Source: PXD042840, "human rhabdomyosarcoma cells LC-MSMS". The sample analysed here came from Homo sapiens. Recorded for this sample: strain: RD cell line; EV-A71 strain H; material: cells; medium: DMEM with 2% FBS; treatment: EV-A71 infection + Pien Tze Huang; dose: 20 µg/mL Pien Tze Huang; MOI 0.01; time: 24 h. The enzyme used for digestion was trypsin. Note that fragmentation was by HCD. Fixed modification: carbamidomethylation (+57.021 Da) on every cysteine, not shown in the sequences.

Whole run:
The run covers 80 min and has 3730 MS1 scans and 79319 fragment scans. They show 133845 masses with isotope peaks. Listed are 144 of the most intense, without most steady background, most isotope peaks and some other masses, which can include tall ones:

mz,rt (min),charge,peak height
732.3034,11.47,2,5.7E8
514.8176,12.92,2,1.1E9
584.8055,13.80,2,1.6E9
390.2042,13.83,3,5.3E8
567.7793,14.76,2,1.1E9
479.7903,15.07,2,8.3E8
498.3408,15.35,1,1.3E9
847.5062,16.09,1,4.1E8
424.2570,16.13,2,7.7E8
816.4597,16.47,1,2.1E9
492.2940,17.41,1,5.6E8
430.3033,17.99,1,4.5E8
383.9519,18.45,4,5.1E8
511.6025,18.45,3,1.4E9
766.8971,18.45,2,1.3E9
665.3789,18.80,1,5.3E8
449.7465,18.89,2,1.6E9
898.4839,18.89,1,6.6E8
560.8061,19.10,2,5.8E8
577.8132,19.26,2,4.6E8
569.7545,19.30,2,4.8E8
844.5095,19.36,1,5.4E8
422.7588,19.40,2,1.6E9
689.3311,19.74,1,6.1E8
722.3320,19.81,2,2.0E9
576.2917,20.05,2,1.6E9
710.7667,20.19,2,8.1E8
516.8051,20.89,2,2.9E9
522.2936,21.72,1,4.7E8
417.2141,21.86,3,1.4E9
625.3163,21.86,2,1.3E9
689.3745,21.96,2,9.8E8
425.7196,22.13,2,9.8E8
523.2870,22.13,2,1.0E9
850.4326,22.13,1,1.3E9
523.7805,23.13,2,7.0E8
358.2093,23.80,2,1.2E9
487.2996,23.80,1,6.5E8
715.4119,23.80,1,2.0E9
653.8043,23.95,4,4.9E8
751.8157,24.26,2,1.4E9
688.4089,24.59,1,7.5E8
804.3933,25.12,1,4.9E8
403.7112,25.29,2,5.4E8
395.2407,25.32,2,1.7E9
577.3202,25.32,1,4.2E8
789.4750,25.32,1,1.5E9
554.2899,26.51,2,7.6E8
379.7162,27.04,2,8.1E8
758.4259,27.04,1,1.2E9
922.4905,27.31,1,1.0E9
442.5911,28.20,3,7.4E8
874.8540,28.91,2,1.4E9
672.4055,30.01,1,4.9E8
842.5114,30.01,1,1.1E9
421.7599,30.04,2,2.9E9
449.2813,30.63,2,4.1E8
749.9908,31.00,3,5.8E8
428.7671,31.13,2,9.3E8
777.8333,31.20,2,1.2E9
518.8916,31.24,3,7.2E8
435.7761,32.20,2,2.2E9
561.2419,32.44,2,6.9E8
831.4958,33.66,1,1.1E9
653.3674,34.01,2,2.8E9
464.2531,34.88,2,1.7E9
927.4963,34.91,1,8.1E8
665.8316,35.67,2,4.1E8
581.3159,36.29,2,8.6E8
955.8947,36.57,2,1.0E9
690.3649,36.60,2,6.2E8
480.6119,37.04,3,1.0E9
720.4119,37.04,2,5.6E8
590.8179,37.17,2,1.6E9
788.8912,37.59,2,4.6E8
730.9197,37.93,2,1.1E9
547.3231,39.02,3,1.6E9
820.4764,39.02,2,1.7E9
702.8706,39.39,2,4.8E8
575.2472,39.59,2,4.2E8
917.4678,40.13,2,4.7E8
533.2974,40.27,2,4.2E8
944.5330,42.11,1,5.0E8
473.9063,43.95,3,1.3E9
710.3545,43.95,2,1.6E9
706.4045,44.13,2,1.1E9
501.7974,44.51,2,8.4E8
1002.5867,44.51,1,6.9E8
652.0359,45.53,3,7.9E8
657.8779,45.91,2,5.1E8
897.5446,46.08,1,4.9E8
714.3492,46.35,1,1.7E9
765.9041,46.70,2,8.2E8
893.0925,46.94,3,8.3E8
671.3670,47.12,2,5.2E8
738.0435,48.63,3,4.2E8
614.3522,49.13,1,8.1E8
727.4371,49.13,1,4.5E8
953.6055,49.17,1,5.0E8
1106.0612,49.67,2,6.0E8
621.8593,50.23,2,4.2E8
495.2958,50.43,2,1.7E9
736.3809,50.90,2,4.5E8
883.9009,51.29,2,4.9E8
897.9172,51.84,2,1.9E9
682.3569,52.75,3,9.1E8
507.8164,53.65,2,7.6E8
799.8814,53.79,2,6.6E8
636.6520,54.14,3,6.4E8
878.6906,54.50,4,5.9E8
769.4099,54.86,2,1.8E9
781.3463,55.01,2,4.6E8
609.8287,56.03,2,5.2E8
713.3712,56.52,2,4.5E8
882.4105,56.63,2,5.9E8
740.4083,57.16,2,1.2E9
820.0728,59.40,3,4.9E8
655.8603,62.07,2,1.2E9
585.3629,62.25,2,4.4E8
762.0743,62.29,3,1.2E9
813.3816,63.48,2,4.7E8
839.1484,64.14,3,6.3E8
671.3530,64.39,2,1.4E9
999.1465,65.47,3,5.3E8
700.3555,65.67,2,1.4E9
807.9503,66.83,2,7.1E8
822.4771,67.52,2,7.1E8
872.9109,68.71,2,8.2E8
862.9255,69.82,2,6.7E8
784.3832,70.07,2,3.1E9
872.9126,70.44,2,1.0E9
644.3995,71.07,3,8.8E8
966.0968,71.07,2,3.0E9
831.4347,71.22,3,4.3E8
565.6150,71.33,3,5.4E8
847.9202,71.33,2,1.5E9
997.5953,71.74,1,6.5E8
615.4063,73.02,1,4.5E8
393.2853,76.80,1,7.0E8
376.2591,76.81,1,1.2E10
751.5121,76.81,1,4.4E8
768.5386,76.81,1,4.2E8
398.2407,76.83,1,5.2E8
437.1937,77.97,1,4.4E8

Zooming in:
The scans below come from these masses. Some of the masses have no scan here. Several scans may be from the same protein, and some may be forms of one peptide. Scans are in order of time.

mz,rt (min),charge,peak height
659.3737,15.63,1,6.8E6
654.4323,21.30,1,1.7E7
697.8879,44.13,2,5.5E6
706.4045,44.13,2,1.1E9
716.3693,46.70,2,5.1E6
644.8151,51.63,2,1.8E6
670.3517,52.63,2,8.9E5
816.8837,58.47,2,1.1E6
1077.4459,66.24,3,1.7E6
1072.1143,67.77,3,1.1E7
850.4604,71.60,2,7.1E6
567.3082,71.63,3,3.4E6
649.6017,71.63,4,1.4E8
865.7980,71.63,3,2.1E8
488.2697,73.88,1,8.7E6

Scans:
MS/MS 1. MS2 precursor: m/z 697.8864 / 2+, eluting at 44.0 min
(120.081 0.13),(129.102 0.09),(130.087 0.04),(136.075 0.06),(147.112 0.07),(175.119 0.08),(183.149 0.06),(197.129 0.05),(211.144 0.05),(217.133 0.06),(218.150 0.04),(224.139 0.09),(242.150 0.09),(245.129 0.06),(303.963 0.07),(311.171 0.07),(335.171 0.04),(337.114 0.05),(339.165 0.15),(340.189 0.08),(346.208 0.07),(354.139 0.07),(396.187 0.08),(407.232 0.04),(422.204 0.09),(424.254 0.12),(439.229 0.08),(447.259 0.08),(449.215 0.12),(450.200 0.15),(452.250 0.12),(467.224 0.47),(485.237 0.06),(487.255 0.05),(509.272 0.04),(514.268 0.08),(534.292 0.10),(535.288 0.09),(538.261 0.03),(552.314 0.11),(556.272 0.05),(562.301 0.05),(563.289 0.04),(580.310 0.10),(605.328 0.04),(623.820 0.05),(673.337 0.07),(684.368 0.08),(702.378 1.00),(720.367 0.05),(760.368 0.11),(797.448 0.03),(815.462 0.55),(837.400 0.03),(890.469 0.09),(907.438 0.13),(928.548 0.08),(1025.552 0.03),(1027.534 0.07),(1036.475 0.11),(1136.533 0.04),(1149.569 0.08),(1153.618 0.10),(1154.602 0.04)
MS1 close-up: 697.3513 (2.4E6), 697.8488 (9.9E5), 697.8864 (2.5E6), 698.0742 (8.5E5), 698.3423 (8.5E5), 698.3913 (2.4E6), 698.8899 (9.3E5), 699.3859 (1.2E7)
Matched peaks: {"y1-H2O+": 129.102, "y1-NH3+": 130.087, "y1+": 147.112, "internal IP-CO": 183.149, "internal IP": 211.144, "y2+": 218.150, "b3-H2O+": 224.139, "b3+": 242.150, "b4-H2O+": 335.171, "internal LQ[-17.0265]N": 339.165, "y4+": 346.208, "a5+": 439.229, "y5+": 447.259, "b5-H2O+": 449.215, "b5-NH3+": 450.200, "internal LQ[-17.0265]NI": 452.250, "b5+": 467.224, "internal PASTGA": 485.237, "y6+": 534.292, "a6+": 552.314, "b6-H2O+": 562.301, "b6+": 580.310, "y7+": 605.328, "y8-H2O+": 684.368, "y8+": 702.378, "y9-H2O+": 797.448, "y9+": 815.462, "y10+": 928.548, "y12+": 1153.618}
Peptide: GALQ[-17.0265]NIIPASTGAAK (confidence 50%) / GALQN[-17.0265]IIPASTGAAK (confidence 25%)
Source protein: Glyceraldehyde-3-phosphate dehydrogenase (GAPDH, P04406), if the peptide is right

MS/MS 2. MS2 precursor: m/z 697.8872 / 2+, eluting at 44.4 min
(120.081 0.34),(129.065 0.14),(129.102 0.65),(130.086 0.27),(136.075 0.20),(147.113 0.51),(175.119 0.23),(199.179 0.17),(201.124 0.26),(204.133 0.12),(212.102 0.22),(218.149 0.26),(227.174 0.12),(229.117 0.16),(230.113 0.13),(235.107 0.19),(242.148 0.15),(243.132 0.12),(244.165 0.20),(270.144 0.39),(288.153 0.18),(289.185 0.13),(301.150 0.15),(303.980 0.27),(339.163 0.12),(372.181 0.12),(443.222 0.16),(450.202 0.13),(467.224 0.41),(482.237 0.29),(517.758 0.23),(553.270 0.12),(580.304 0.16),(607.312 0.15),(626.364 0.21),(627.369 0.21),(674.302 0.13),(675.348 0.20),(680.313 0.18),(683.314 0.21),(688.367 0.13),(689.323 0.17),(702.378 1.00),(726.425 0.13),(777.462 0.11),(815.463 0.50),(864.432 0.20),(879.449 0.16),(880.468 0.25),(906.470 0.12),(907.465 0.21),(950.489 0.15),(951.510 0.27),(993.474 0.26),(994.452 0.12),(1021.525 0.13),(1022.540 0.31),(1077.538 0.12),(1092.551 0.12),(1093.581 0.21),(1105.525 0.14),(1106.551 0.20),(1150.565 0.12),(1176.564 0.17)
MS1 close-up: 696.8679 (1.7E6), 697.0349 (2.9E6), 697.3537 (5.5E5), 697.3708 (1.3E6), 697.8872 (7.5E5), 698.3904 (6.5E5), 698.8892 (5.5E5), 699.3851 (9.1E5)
Matched peaks: {"b2+": 129.065, "y1-H2O+": 129.102, "y1-NH3+": 130.086, "y1+": 147.113, "y2-NH3+": 201.124, "internal TGA-H2O": 212.102, "y2+": 218.149, "internal TGA": 230.113, "b3+": 242.148, "y3+": 289.185, "internal TGAA": 301.150, "internal LQN[-17.0265]": 339.163, "b5-NH3+": 450.202, "b5+": 467.224, "b6+": 580.304, "y8+": 702.378, "y9+": 815.463}
Peptide: GALQN[-17.0265]IIPASTGAAK (confidence 40%) / GALQ[-17.0265]NIIPASTGAAK (confidence 30%)
Source protein: Glyceraldehyde-3-phosphate dehydrogenase (GAPDH, P04406), if the peptide is right

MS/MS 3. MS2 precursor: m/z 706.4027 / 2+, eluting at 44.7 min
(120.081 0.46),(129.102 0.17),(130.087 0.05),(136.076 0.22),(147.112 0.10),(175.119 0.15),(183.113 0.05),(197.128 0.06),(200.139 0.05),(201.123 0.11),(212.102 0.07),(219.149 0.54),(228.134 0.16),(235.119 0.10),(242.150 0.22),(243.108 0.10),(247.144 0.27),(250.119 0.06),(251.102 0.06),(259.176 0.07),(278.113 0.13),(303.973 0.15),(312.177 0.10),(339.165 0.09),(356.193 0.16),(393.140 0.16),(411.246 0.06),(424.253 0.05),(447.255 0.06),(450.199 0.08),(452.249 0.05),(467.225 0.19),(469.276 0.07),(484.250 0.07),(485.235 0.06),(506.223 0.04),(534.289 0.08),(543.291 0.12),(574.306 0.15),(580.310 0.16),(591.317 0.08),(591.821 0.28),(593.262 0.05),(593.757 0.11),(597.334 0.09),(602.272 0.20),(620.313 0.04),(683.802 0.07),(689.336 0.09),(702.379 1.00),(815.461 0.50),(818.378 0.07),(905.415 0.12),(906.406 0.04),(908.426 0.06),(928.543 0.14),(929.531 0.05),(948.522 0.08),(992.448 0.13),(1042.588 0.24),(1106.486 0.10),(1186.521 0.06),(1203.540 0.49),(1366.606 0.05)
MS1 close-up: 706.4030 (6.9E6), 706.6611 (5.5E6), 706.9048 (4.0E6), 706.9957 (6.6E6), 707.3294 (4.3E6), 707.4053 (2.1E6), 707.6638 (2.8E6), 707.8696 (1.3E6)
Matched peaks: {"y1-H2O+": 129.102, "y1-NH3+": 130.087, "y1+": 147.112, "y2-H2O+": 200.139, "y2-NH3+": 201.123, "b3+": 242.150, "internal LQN": 356.193, "y5+": 447.255, "b5-NH3+": 467.225, "internal LQNI": 469.276, "b5+": 484.250, "internal PASTGA": 485.235, "y6+": 534.289, "b6-NH3+": 580.310, "b6+": 597.334, "y8+": 702.379, "y9+": 815.461, "y10+": 928.543, "b10-NH3+": 948.522, "y11+": 1042.588}
Peptide: GALQNIIPASTGAAK (confidence 99%)
Source protein: Glyceraldehyde-3-phosphate dehydrogenase (GAPDH, P04406)
Apparently also in the isolation window: FVINYDYPNSSEDYVHR [z=3] - y1+ 175.119, b2+ 247.144, y2+ 312.177, y3+ 411.246, y4+ 574.306, y5+ 689.336, y6+ 818.378, y7+ 905.415, y9+ 1106.486, y10+ 1203.540, y11+ 1366.606

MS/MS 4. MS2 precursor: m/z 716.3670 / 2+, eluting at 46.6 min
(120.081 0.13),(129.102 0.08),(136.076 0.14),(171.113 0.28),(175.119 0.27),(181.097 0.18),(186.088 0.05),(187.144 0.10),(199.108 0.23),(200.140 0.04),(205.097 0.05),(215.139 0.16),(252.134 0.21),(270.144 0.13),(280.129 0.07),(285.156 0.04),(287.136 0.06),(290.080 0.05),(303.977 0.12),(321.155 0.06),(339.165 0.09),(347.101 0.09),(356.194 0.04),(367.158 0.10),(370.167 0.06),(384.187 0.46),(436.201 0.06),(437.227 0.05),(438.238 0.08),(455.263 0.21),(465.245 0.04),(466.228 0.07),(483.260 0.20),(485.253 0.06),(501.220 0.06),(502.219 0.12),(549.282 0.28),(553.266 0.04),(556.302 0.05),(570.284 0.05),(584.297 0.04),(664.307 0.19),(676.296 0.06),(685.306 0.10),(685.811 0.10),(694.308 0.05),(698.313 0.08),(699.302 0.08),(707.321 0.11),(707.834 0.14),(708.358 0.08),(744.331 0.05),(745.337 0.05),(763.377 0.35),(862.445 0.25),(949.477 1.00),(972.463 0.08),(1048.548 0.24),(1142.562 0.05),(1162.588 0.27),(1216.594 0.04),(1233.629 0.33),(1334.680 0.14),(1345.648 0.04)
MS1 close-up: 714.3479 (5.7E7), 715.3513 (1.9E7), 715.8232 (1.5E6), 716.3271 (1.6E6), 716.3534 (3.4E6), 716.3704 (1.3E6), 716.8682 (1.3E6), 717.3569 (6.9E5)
Matched peaks: {"a2+": 171.113, "y1+": 175.119, "b2-H2O+": 181.097, "internal AN": 186.088, "internal LT-CO": 187.144, "b2+": 199.108, "internal LT": 215.139, "b3-H2O+": 252.134, "b3+": 270.144, "internal ANV": 285.156, "internal TAN": 287.136, "a4+": 356.194, "b4-NH3+": 367.158, "b4+": 384.187, "y3+": 436.201, "a5+": 455.263, "b5-H2O+": 465.245, "b5-NH3+": 466.228, "b5+": 483.260, "y4+": 549.282, "b6-NH3+": 553.266, "b6+": 570.284, "y5+": 664.307, "y6+": 763.377, "y7+": 862.445, "y8+": 949.477, "y9+": 1048.548, "y10+": 1162.588, "y11-NH3+": 1216.594, "y11+": 1233.629, "y12+": 1334.680}
Peptide: PTANVSVVDLTCR (confidence 99%)
Source protein: Glyceraldehyde-3-phosphate dehydrogenase (GAPDH, P04406)

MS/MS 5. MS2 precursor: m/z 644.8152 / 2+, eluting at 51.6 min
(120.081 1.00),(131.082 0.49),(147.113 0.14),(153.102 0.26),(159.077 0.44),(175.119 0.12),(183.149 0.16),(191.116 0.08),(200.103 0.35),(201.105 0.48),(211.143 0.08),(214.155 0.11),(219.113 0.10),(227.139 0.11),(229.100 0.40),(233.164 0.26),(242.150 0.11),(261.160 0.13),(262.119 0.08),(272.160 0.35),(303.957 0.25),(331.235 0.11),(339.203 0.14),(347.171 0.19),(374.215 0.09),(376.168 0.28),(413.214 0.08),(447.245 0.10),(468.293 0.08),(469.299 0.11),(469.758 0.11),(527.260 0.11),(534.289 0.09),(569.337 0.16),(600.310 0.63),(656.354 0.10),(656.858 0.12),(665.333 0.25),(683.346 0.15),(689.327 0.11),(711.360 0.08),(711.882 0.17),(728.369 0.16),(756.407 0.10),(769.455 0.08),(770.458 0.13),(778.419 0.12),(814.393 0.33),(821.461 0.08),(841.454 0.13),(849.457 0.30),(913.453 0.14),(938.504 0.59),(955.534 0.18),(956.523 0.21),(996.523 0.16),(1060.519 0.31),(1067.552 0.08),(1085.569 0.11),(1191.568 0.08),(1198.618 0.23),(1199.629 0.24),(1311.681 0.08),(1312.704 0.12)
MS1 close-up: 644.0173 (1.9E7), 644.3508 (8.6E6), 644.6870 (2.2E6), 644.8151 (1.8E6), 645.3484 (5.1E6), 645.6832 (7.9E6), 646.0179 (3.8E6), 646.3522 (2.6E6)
Matched peaks: {"F immonium": 120.081, "y1+": 147.113, "a2+": 201.105, "b2+": 229.100, "b3+": 376.168, "y3+": 413.214, "y4+": 527.260, "y6-H2O+": 665.333, "y6+": 683.346, "y7+": 814.393, "y8+": 913.453, "y9+": 1060.519, "y10+": 1191.568}
Peptide: PMFVMGVNHEK (confidence 99%)
Source protein: Glyceraldehyde-3-phosphate dehydrogenase (GAPDH, P04406)

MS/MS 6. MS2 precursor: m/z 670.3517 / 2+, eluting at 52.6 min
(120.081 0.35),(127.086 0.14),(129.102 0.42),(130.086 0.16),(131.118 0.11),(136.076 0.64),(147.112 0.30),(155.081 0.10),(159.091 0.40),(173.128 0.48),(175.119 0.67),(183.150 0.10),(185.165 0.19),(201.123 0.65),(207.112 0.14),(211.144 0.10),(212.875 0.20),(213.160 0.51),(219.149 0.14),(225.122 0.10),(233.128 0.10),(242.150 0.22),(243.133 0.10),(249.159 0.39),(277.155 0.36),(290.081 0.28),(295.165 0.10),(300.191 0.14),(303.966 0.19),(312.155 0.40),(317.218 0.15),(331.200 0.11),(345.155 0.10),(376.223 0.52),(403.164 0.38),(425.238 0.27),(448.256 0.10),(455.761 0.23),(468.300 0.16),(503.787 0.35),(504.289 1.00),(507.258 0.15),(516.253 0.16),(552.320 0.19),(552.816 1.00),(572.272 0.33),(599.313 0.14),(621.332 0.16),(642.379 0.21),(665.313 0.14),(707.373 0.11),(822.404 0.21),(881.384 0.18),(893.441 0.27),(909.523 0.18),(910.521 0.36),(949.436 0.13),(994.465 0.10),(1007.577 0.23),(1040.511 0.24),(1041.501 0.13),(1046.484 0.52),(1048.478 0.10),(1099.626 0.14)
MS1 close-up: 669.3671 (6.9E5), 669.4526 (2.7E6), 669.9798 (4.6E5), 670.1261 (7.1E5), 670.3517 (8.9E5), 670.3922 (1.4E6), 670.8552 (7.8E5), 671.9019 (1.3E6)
Matched peaks: {"F immonium": 120.081, "y1-H2O+": 129.102, "y1-NH3+": 130.086, "y1+": 147.112, "a2+": 173.128, "b2+": 201.123, "b3+": 300.191, "y4+": 507.258, "y6+": 707.373, "y7+": 822.404, "y8+": 893.441, "y9+": 1040.511}
Peptide: SLVFAN[+0.9840]SISCIK (confidence 98%)
Source protein: ATP-dependent RNA helicase DDX24 (DDX24, Q9GZR7)

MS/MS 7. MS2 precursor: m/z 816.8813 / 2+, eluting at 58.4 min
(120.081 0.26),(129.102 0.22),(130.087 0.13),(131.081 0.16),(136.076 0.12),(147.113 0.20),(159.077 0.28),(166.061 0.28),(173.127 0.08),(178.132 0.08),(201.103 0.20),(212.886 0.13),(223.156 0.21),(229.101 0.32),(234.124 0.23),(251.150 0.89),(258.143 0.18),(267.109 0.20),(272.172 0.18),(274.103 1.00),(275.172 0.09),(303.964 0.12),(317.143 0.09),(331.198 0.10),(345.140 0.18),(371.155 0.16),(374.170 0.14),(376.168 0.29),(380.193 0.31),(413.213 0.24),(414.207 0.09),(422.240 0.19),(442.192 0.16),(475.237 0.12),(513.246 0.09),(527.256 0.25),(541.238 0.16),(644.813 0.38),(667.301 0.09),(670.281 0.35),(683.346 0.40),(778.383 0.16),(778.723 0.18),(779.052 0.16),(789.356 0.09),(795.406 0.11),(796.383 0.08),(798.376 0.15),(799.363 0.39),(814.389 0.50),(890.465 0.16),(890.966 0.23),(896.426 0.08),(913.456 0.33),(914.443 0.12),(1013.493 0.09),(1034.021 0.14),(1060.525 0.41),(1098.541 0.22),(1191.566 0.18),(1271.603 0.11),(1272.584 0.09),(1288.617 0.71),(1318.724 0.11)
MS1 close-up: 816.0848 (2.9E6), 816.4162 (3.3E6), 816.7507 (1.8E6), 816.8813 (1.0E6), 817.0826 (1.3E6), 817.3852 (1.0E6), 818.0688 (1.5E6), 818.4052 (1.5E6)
Compared with scan 5, the neutral mass is about 344.13 Da heavier. Recurring here: that scan's y1+, y3+, y4+, y6+, y7+, y8+, y9+ and y10+.
Matched peaks: {"F immonium": 120.081, "y1-H2O+": 129.102, "y1-NH3+": 130.087, "a2+": 131.081, "y1+": 147.113, "b2+": 159.077, "internal PM-CO": 201.103, "internal PM": 229.101, "y2-H2O+": 258.143, "internal HE": 267.109, "b3+": 274.103, "a4+": 317.143, "b4+": 345.140, "internal PMF": 376.168, "y3+": 413.213, "b5+": 442.192, "internal PMFV": 475.237, "y4+": 527.256, "y11++": 644.813, "y6+": 683.346, "y7-H2O+": 796.383, "y7+": 814.389, "y8-NH3+": 896.426, "y8+": 913.456, "y9+": 1060.525, "y10+": 1191.566, "y11+": 1288.617}
Peptide: SADAPMFVMGVNHEK (confidence 99%)
Source protein: Glyceraldehyde-3-phosphate dehydrogenase (GAPDH, P04406)

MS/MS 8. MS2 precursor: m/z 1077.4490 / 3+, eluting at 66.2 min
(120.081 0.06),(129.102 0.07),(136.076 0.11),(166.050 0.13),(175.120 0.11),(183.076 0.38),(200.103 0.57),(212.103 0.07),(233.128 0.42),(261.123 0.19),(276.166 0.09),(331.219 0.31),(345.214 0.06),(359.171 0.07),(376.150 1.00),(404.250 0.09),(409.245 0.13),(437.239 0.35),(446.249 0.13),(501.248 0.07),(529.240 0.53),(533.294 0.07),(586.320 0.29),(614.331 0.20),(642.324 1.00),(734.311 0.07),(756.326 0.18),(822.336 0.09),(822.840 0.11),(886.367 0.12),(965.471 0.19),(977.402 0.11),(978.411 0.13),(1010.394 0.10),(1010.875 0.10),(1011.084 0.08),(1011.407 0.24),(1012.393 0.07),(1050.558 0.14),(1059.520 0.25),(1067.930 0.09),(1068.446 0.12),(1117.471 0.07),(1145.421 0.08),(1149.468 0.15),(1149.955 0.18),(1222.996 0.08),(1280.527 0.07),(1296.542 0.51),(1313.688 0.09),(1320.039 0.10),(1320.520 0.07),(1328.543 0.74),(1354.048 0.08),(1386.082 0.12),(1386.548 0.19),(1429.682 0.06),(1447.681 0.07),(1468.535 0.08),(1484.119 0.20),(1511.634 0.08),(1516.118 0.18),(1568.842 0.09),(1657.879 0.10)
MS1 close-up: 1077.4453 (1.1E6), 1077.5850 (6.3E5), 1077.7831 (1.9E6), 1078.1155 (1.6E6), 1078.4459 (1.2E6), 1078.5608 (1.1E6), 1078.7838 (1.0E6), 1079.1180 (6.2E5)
Matched peaks: {"F immonium": 120.081, "Y immonium": 136.076, "y1+": 175.120, "b2-NH3+": 183.076, "b2+": 200.103, "y2+": 331.219, "internal PNF": 359.171, "internal PYD": 376.150, "y3+": 446.249, "internal PYDPNF": 734.311, "y12++": 756.326, "y14-H2O++": 886.367, "y24+++": 1011.084, "y17++": 1067.930, "y18++": 1149.468, "y19++": 1222.996, "y21-CH4SO++": 1296.542, "y21-NH3++": 1320.039, "y21++": 1328.543, "y24-CH4SO++": 1484.119, "y12+": 1511.634, "y24++": 1516.118}
Peptide: AQPYDPNFYDETYDYGGFTMM[+15.9949]FDDRR (confidence 45%) / AQPYDPNFYDETYDYGGFTM[+15.9949]MFDDRR (confidence 45%)
Source protein: Heterogeneous nuclear ribonucleoprotein K (HNRNPK, P61978)

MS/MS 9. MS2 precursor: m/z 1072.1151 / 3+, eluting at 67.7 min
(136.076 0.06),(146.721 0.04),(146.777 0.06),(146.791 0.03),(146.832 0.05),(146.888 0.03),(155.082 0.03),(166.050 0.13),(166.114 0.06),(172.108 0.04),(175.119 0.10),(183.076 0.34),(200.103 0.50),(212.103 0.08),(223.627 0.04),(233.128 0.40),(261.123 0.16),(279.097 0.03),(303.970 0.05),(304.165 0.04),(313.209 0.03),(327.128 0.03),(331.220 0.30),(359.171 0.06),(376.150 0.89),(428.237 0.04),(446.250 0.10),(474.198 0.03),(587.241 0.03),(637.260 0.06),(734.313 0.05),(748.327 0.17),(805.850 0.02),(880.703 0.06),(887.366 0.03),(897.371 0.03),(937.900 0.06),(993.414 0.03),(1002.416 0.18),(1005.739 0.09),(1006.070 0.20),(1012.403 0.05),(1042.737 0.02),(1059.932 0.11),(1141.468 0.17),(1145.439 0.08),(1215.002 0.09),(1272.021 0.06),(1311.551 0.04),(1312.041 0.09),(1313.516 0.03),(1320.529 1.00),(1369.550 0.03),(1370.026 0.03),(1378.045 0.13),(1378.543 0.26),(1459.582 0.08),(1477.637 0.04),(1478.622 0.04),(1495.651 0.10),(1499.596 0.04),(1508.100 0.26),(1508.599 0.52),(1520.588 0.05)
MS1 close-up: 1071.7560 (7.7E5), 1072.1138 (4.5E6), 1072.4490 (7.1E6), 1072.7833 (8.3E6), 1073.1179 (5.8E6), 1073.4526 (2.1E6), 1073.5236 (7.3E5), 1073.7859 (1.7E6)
Matched peaks: {"Y immonium": 136.076, "y2++": 166.114, "a2+": 172.108, "y1+": 175.119, "b2-NH3+": 183.076, "b2+": 200.103, "internal PN": 212.103, "y3++": 223.627, "internal PY-CO": 233.128, "internal PY": 261.123, "internal YD": 279.097, "y2-H2O+": 313.209, "internal DPN": 327.128, "y2+": 331.220, "internal PNF": 359.171, "internal PYD": 376.150, "y3-H2O+": 428.237, "y3+": 446.250, "internal DPNF": 474.198, "internal PNFYD": 637.260, "internal PYDPNF": 734.313, "y12++": 748.327, "y13++": 805.850, "y14++": 887.366, "y15++": 937.900, "y16-H2O++": 993.414, "y16++": 1002.416, "y24+++": 1005.739, "y24+++ isotope": 1006.070, "y17++": 1059.932, "y18++": 1141.468, "y19++": 1215.002, "y20++": 1272.021, "y21-H2O++": 1311.551, "y21-NH3++": 1312.041, "y21++": 1320.529, "y22-NH3++": 1369.550, "y22++": 1378.045, "y22++ isotope": 1378.543, "y23++": 1459.582, "y12-H2O+": 1477.637, "y12-NH3+": 1478.622, "y12+": 1495.651, "y24-NH3++": 1499.596, "y24++": 1508.100, "y24++ isotope": 1508.599, "b25++": 1520.588}
Peptide: AQPYDPNFYDETYDYGGFTMMFDDRR (confidence 99%)
Source protein: Heterogeneous nuclear ribonucleoprotein K (HNRNPK, P61978)

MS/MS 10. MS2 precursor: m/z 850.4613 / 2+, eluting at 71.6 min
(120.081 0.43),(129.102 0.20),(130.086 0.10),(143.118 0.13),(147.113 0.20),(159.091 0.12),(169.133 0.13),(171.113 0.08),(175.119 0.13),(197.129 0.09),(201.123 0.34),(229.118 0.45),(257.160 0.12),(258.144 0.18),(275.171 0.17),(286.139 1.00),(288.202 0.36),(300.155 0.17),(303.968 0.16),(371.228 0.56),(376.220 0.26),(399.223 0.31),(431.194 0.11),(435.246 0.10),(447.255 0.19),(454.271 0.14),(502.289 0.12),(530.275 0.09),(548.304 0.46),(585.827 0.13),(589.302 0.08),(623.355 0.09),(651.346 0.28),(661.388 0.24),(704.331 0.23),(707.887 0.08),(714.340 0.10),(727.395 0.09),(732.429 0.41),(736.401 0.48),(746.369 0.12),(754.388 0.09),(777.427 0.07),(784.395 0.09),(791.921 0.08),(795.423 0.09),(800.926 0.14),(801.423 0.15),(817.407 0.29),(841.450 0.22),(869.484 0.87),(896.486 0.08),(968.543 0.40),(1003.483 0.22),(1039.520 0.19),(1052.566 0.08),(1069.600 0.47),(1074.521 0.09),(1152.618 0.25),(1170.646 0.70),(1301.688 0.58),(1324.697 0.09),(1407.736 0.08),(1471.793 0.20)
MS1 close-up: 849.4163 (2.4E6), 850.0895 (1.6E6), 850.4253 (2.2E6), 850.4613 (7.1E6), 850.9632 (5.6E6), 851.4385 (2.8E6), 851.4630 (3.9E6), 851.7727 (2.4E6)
Matched peaks: {"y1-H2O+": 129.102, "y1-NH3+": 130.086, "internal GL-CO": 143.118, "y1+": 147.113, "internal GL": 171.113, "a2+": 201.123, "b2+": 229.118, "y2-H2O+": 257.160, "a3+": 258.144, "y2+": 275.171, "b3+": 286.139, "internal EGL": 300.155, "a4+": 371.228, "y3+": 376.220, "b4+": 399.223, "internal EGLM": 431.194, "y8++": 435.246, "y4+": 447.255, "y5+": 548.304, "y11++": 585.827, "y12++": 651.346, "y6+": 661.388, "y13++": 707.887, "y14-H2O++": 727.395, "y7+": 732.429, "y14++": 736.401, "y15-H2O++": 791.921, "y15++": 800.926, "y15++ isotope": 801.423, "prec-H2O++": 841.450, "y8+": 869.484, "y9+": 968.543, "b10+": 1039.520, "y10-NH3+": 1052.566, "y10+": 1069.600, "b11+": 1152.618, "y11+": 1170.646, "y12+": 1301.688, "b13+": 1324.697, "b14-H2O+": 1407.736, "y14+": 1471.793}
Peptide: VEGLMTTVHAITATQK (confidence 99%)
Source protein: Glyceraldehyde-3-phosphate dehydrogenase (GAPDH, P04406)

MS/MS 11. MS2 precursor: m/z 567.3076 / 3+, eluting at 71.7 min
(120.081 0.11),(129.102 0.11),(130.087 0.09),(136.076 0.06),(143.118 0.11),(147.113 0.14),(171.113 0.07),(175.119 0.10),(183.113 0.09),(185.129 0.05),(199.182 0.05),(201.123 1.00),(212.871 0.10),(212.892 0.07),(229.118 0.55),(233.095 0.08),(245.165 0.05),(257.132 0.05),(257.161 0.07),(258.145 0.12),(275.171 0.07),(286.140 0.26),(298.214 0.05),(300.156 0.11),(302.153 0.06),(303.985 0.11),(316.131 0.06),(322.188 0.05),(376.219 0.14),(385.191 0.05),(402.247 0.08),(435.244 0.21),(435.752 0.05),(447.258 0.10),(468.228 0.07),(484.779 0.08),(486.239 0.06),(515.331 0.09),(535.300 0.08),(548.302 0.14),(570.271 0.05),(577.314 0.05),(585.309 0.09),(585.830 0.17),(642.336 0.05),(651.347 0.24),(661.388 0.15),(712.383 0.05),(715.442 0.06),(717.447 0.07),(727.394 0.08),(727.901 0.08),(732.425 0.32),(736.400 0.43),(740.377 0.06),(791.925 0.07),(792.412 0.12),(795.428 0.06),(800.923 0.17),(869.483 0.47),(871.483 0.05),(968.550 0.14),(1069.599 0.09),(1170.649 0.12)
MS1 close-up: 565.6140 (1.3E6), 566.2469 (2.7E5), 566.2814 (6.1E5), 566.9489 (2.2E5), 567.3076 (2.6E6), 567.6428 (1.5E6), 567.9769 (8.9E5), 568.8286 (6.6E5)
Same neutral mass as scan 10, in a different charge state and at about the same time. Recurring here: scan 10's y8++, y9+, y10+, y11+, y11++, y12++, y14++ and y15++.
Matched peaks: {"y1-H2O+": 129.102, "y1-NH3+": 130.087, "internal GL-CO": 143.118, "y1+": 147.113, "internal GL": 171.113, "internal AI": 185.129, "a2+": 201.123, "b2+": 229.118, "internal MT": 233.095, "y2-H2O+": 257.161, "a3+": 258.145, "y2+": 275.171, "b3+": 286.140, "internal EGL": 300.156, "internal GLM": 302.153, "y6-H2O++": 322.188, "y3+": 376.219, "y8++": 435.244, "y4+": 447.258, "y9++": 484.779, "y10++": 535.300, "y5+": 548.302, "y11-NH3++": 577.314, "y11++": 585.830, "y12-H2O++": 642.336, "y12++": 651.347, "y6+": 661.388, "y14-H2O++": 727.394, "y14-H2O++ isotope": 727.901, "y7+": 732.425, "y14++": 736.400, "y15-NH3++": 792.412, "y15++": 800.923, "y8+": 869.483, "y9+": 968.550, "y10+": 1069.599, "y11+": 1170.649}
Peptide: VEGLMTTVHAITATQK (confidence 99%)
Source protein: Glyceraldehyde-3-phosphate dehydrogenase (GAPDH, P04406)

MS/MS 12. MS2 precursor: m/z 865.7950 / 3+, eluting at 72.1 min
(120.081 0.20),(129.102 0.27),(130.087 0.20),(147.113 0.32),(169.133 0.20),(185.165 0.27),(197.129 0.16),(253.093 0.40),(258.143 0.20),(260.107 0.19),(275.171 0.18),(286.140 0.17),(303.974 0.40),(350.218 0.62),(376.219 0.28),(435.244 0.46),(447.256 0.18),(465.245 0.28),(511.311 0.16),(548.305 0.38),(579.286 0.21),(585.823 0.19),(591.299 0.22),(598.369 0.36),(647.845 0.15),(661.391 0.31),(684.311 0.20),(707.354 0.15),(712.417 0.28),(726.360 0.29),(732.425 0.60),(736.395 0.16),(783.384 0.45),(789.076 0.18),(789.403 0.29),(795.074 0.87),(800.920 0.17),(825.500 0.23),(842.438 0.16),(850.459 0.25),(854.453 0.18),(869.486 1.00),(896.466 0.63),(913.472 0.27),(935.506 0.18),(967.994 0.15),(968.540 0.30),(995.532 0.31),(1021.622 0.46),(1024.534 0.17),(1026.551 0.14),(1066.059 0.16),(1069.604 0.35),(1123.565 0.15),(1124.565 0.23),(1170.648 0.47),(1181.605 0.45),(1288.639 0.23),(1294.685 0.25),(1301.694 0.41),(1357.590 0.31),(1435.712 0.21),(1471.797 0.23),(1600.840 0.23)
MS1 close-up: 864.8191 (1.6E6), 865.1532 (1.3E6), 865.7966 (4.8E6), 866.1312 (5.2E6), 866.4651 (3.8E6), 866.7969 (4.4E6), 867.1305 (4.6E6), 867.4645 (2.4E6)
Relative to scan 10, the neutral mass is about 895.46 Da heavier. The peaks in common include that scan's y9+, y10+, y11+, y11++, y12+, y14+, y14++ and y15++. Moved by the same mass: scan 10's b2+ to 1124.565 (b10+ here), b3+ to 1181.605 (b11+ here), b4+ to 1294.685 (b12+ here).
Matched peaks: {"F immonium": 120.081, "y1-H2O+": 129.102, "y1-NH3+": 130.087, "y1+": 147.113, "a2+": 185.165, "internal HD": 253.093, "y2-NH3+": 258.143, "y2+": 275.171, "internal VEG": 286.140, "b3+": 350.218, "y3+": 376.219, "y8++": 435.244, "y4+": 447.256, "b4+": 465.245, "y5+": 548.305, "b5+": 579.286, "y11++": 585.823, "b11++": 591.299, "b12++": 647.845, "y6+": 661.391, "b6+": 726.360, "y7+": 732.425, "y14++": 736.395, "b7+": 783.384, "y22+++": 795.074, "y15++": 800.920, "y16++": 850.459, "y8+": 869.486, "b8+": 896.466, "y18++": 935.506, "b18++": 967.994, "y9+": 968.540, "b9+": 995.532, "b19++": 1024.534, "y20++": 1066.059, "y10+": 1069.604, "y21++": 1123.565, "b10+": 1124.565, "y11+": 1170.648, "b11+": 1181.605, "b12+": 1294.685, "y12+": 1301.694, "y14+": 1471.797, "y15+": 1600.840}
Peptide: VIHDNFGIVEGLMTTVHAITATQK (confidence 99%)
Source protein: Glyceraldehyde-3-phosphate dehydrogenase (GAPDH, P04406)

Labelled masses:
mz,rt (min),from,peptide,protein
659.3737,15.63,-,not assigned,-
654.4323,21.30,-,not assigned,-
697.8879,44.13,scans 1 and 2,GALQ[-17.0265]NIIPASTGAAK (only a guess),"GAPDH, if the peptide is right"
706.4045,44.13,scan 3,GALQNIIPASTGAAK,GAPDH
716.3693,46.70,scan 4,PTANVSVVDLTCR,GAPDH
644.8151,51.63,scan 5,PMFVMGVNHEK,GAPDH
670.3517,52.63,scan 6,SLVFAN[+0.9840]SISCIK,DDX24
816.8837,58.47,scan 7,SADAPMFVMGVNHEK,GAPDH
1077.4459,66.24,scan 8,AQPYDPNFYDETYDYGGFTMM[+15.9949]FDDRR (site uncertain),HNRNPK
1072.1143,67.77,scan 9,AQPYDPNFYDETYDYGGFTMMFDDRR,HNRNPK
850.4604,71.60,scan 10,VEGLMTTVHAITATQK,GAPDH
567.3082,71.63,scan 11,VEGLMTTVHAITATQK,GAPDH
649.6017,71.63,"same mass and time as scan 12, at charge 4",VIHDNFGIVEGLMTTVHAITATQK,GAPDH
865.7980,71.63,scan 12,VIHDNFGIVEGLMTTVHAITATQK,GAPDH
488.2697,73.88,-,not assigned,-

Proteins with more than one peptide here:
- Scans 3, 4, 5, 7, 10, 11 and 12: 6 peptides of Glyceraldehyde-3-phosphate dehydrogenase (GAPDH, P04406). These scans cover residues 125-139, 163-186, 201-215 and 236-248 of its 335 residues. Scans 1 and 2 may belong here too.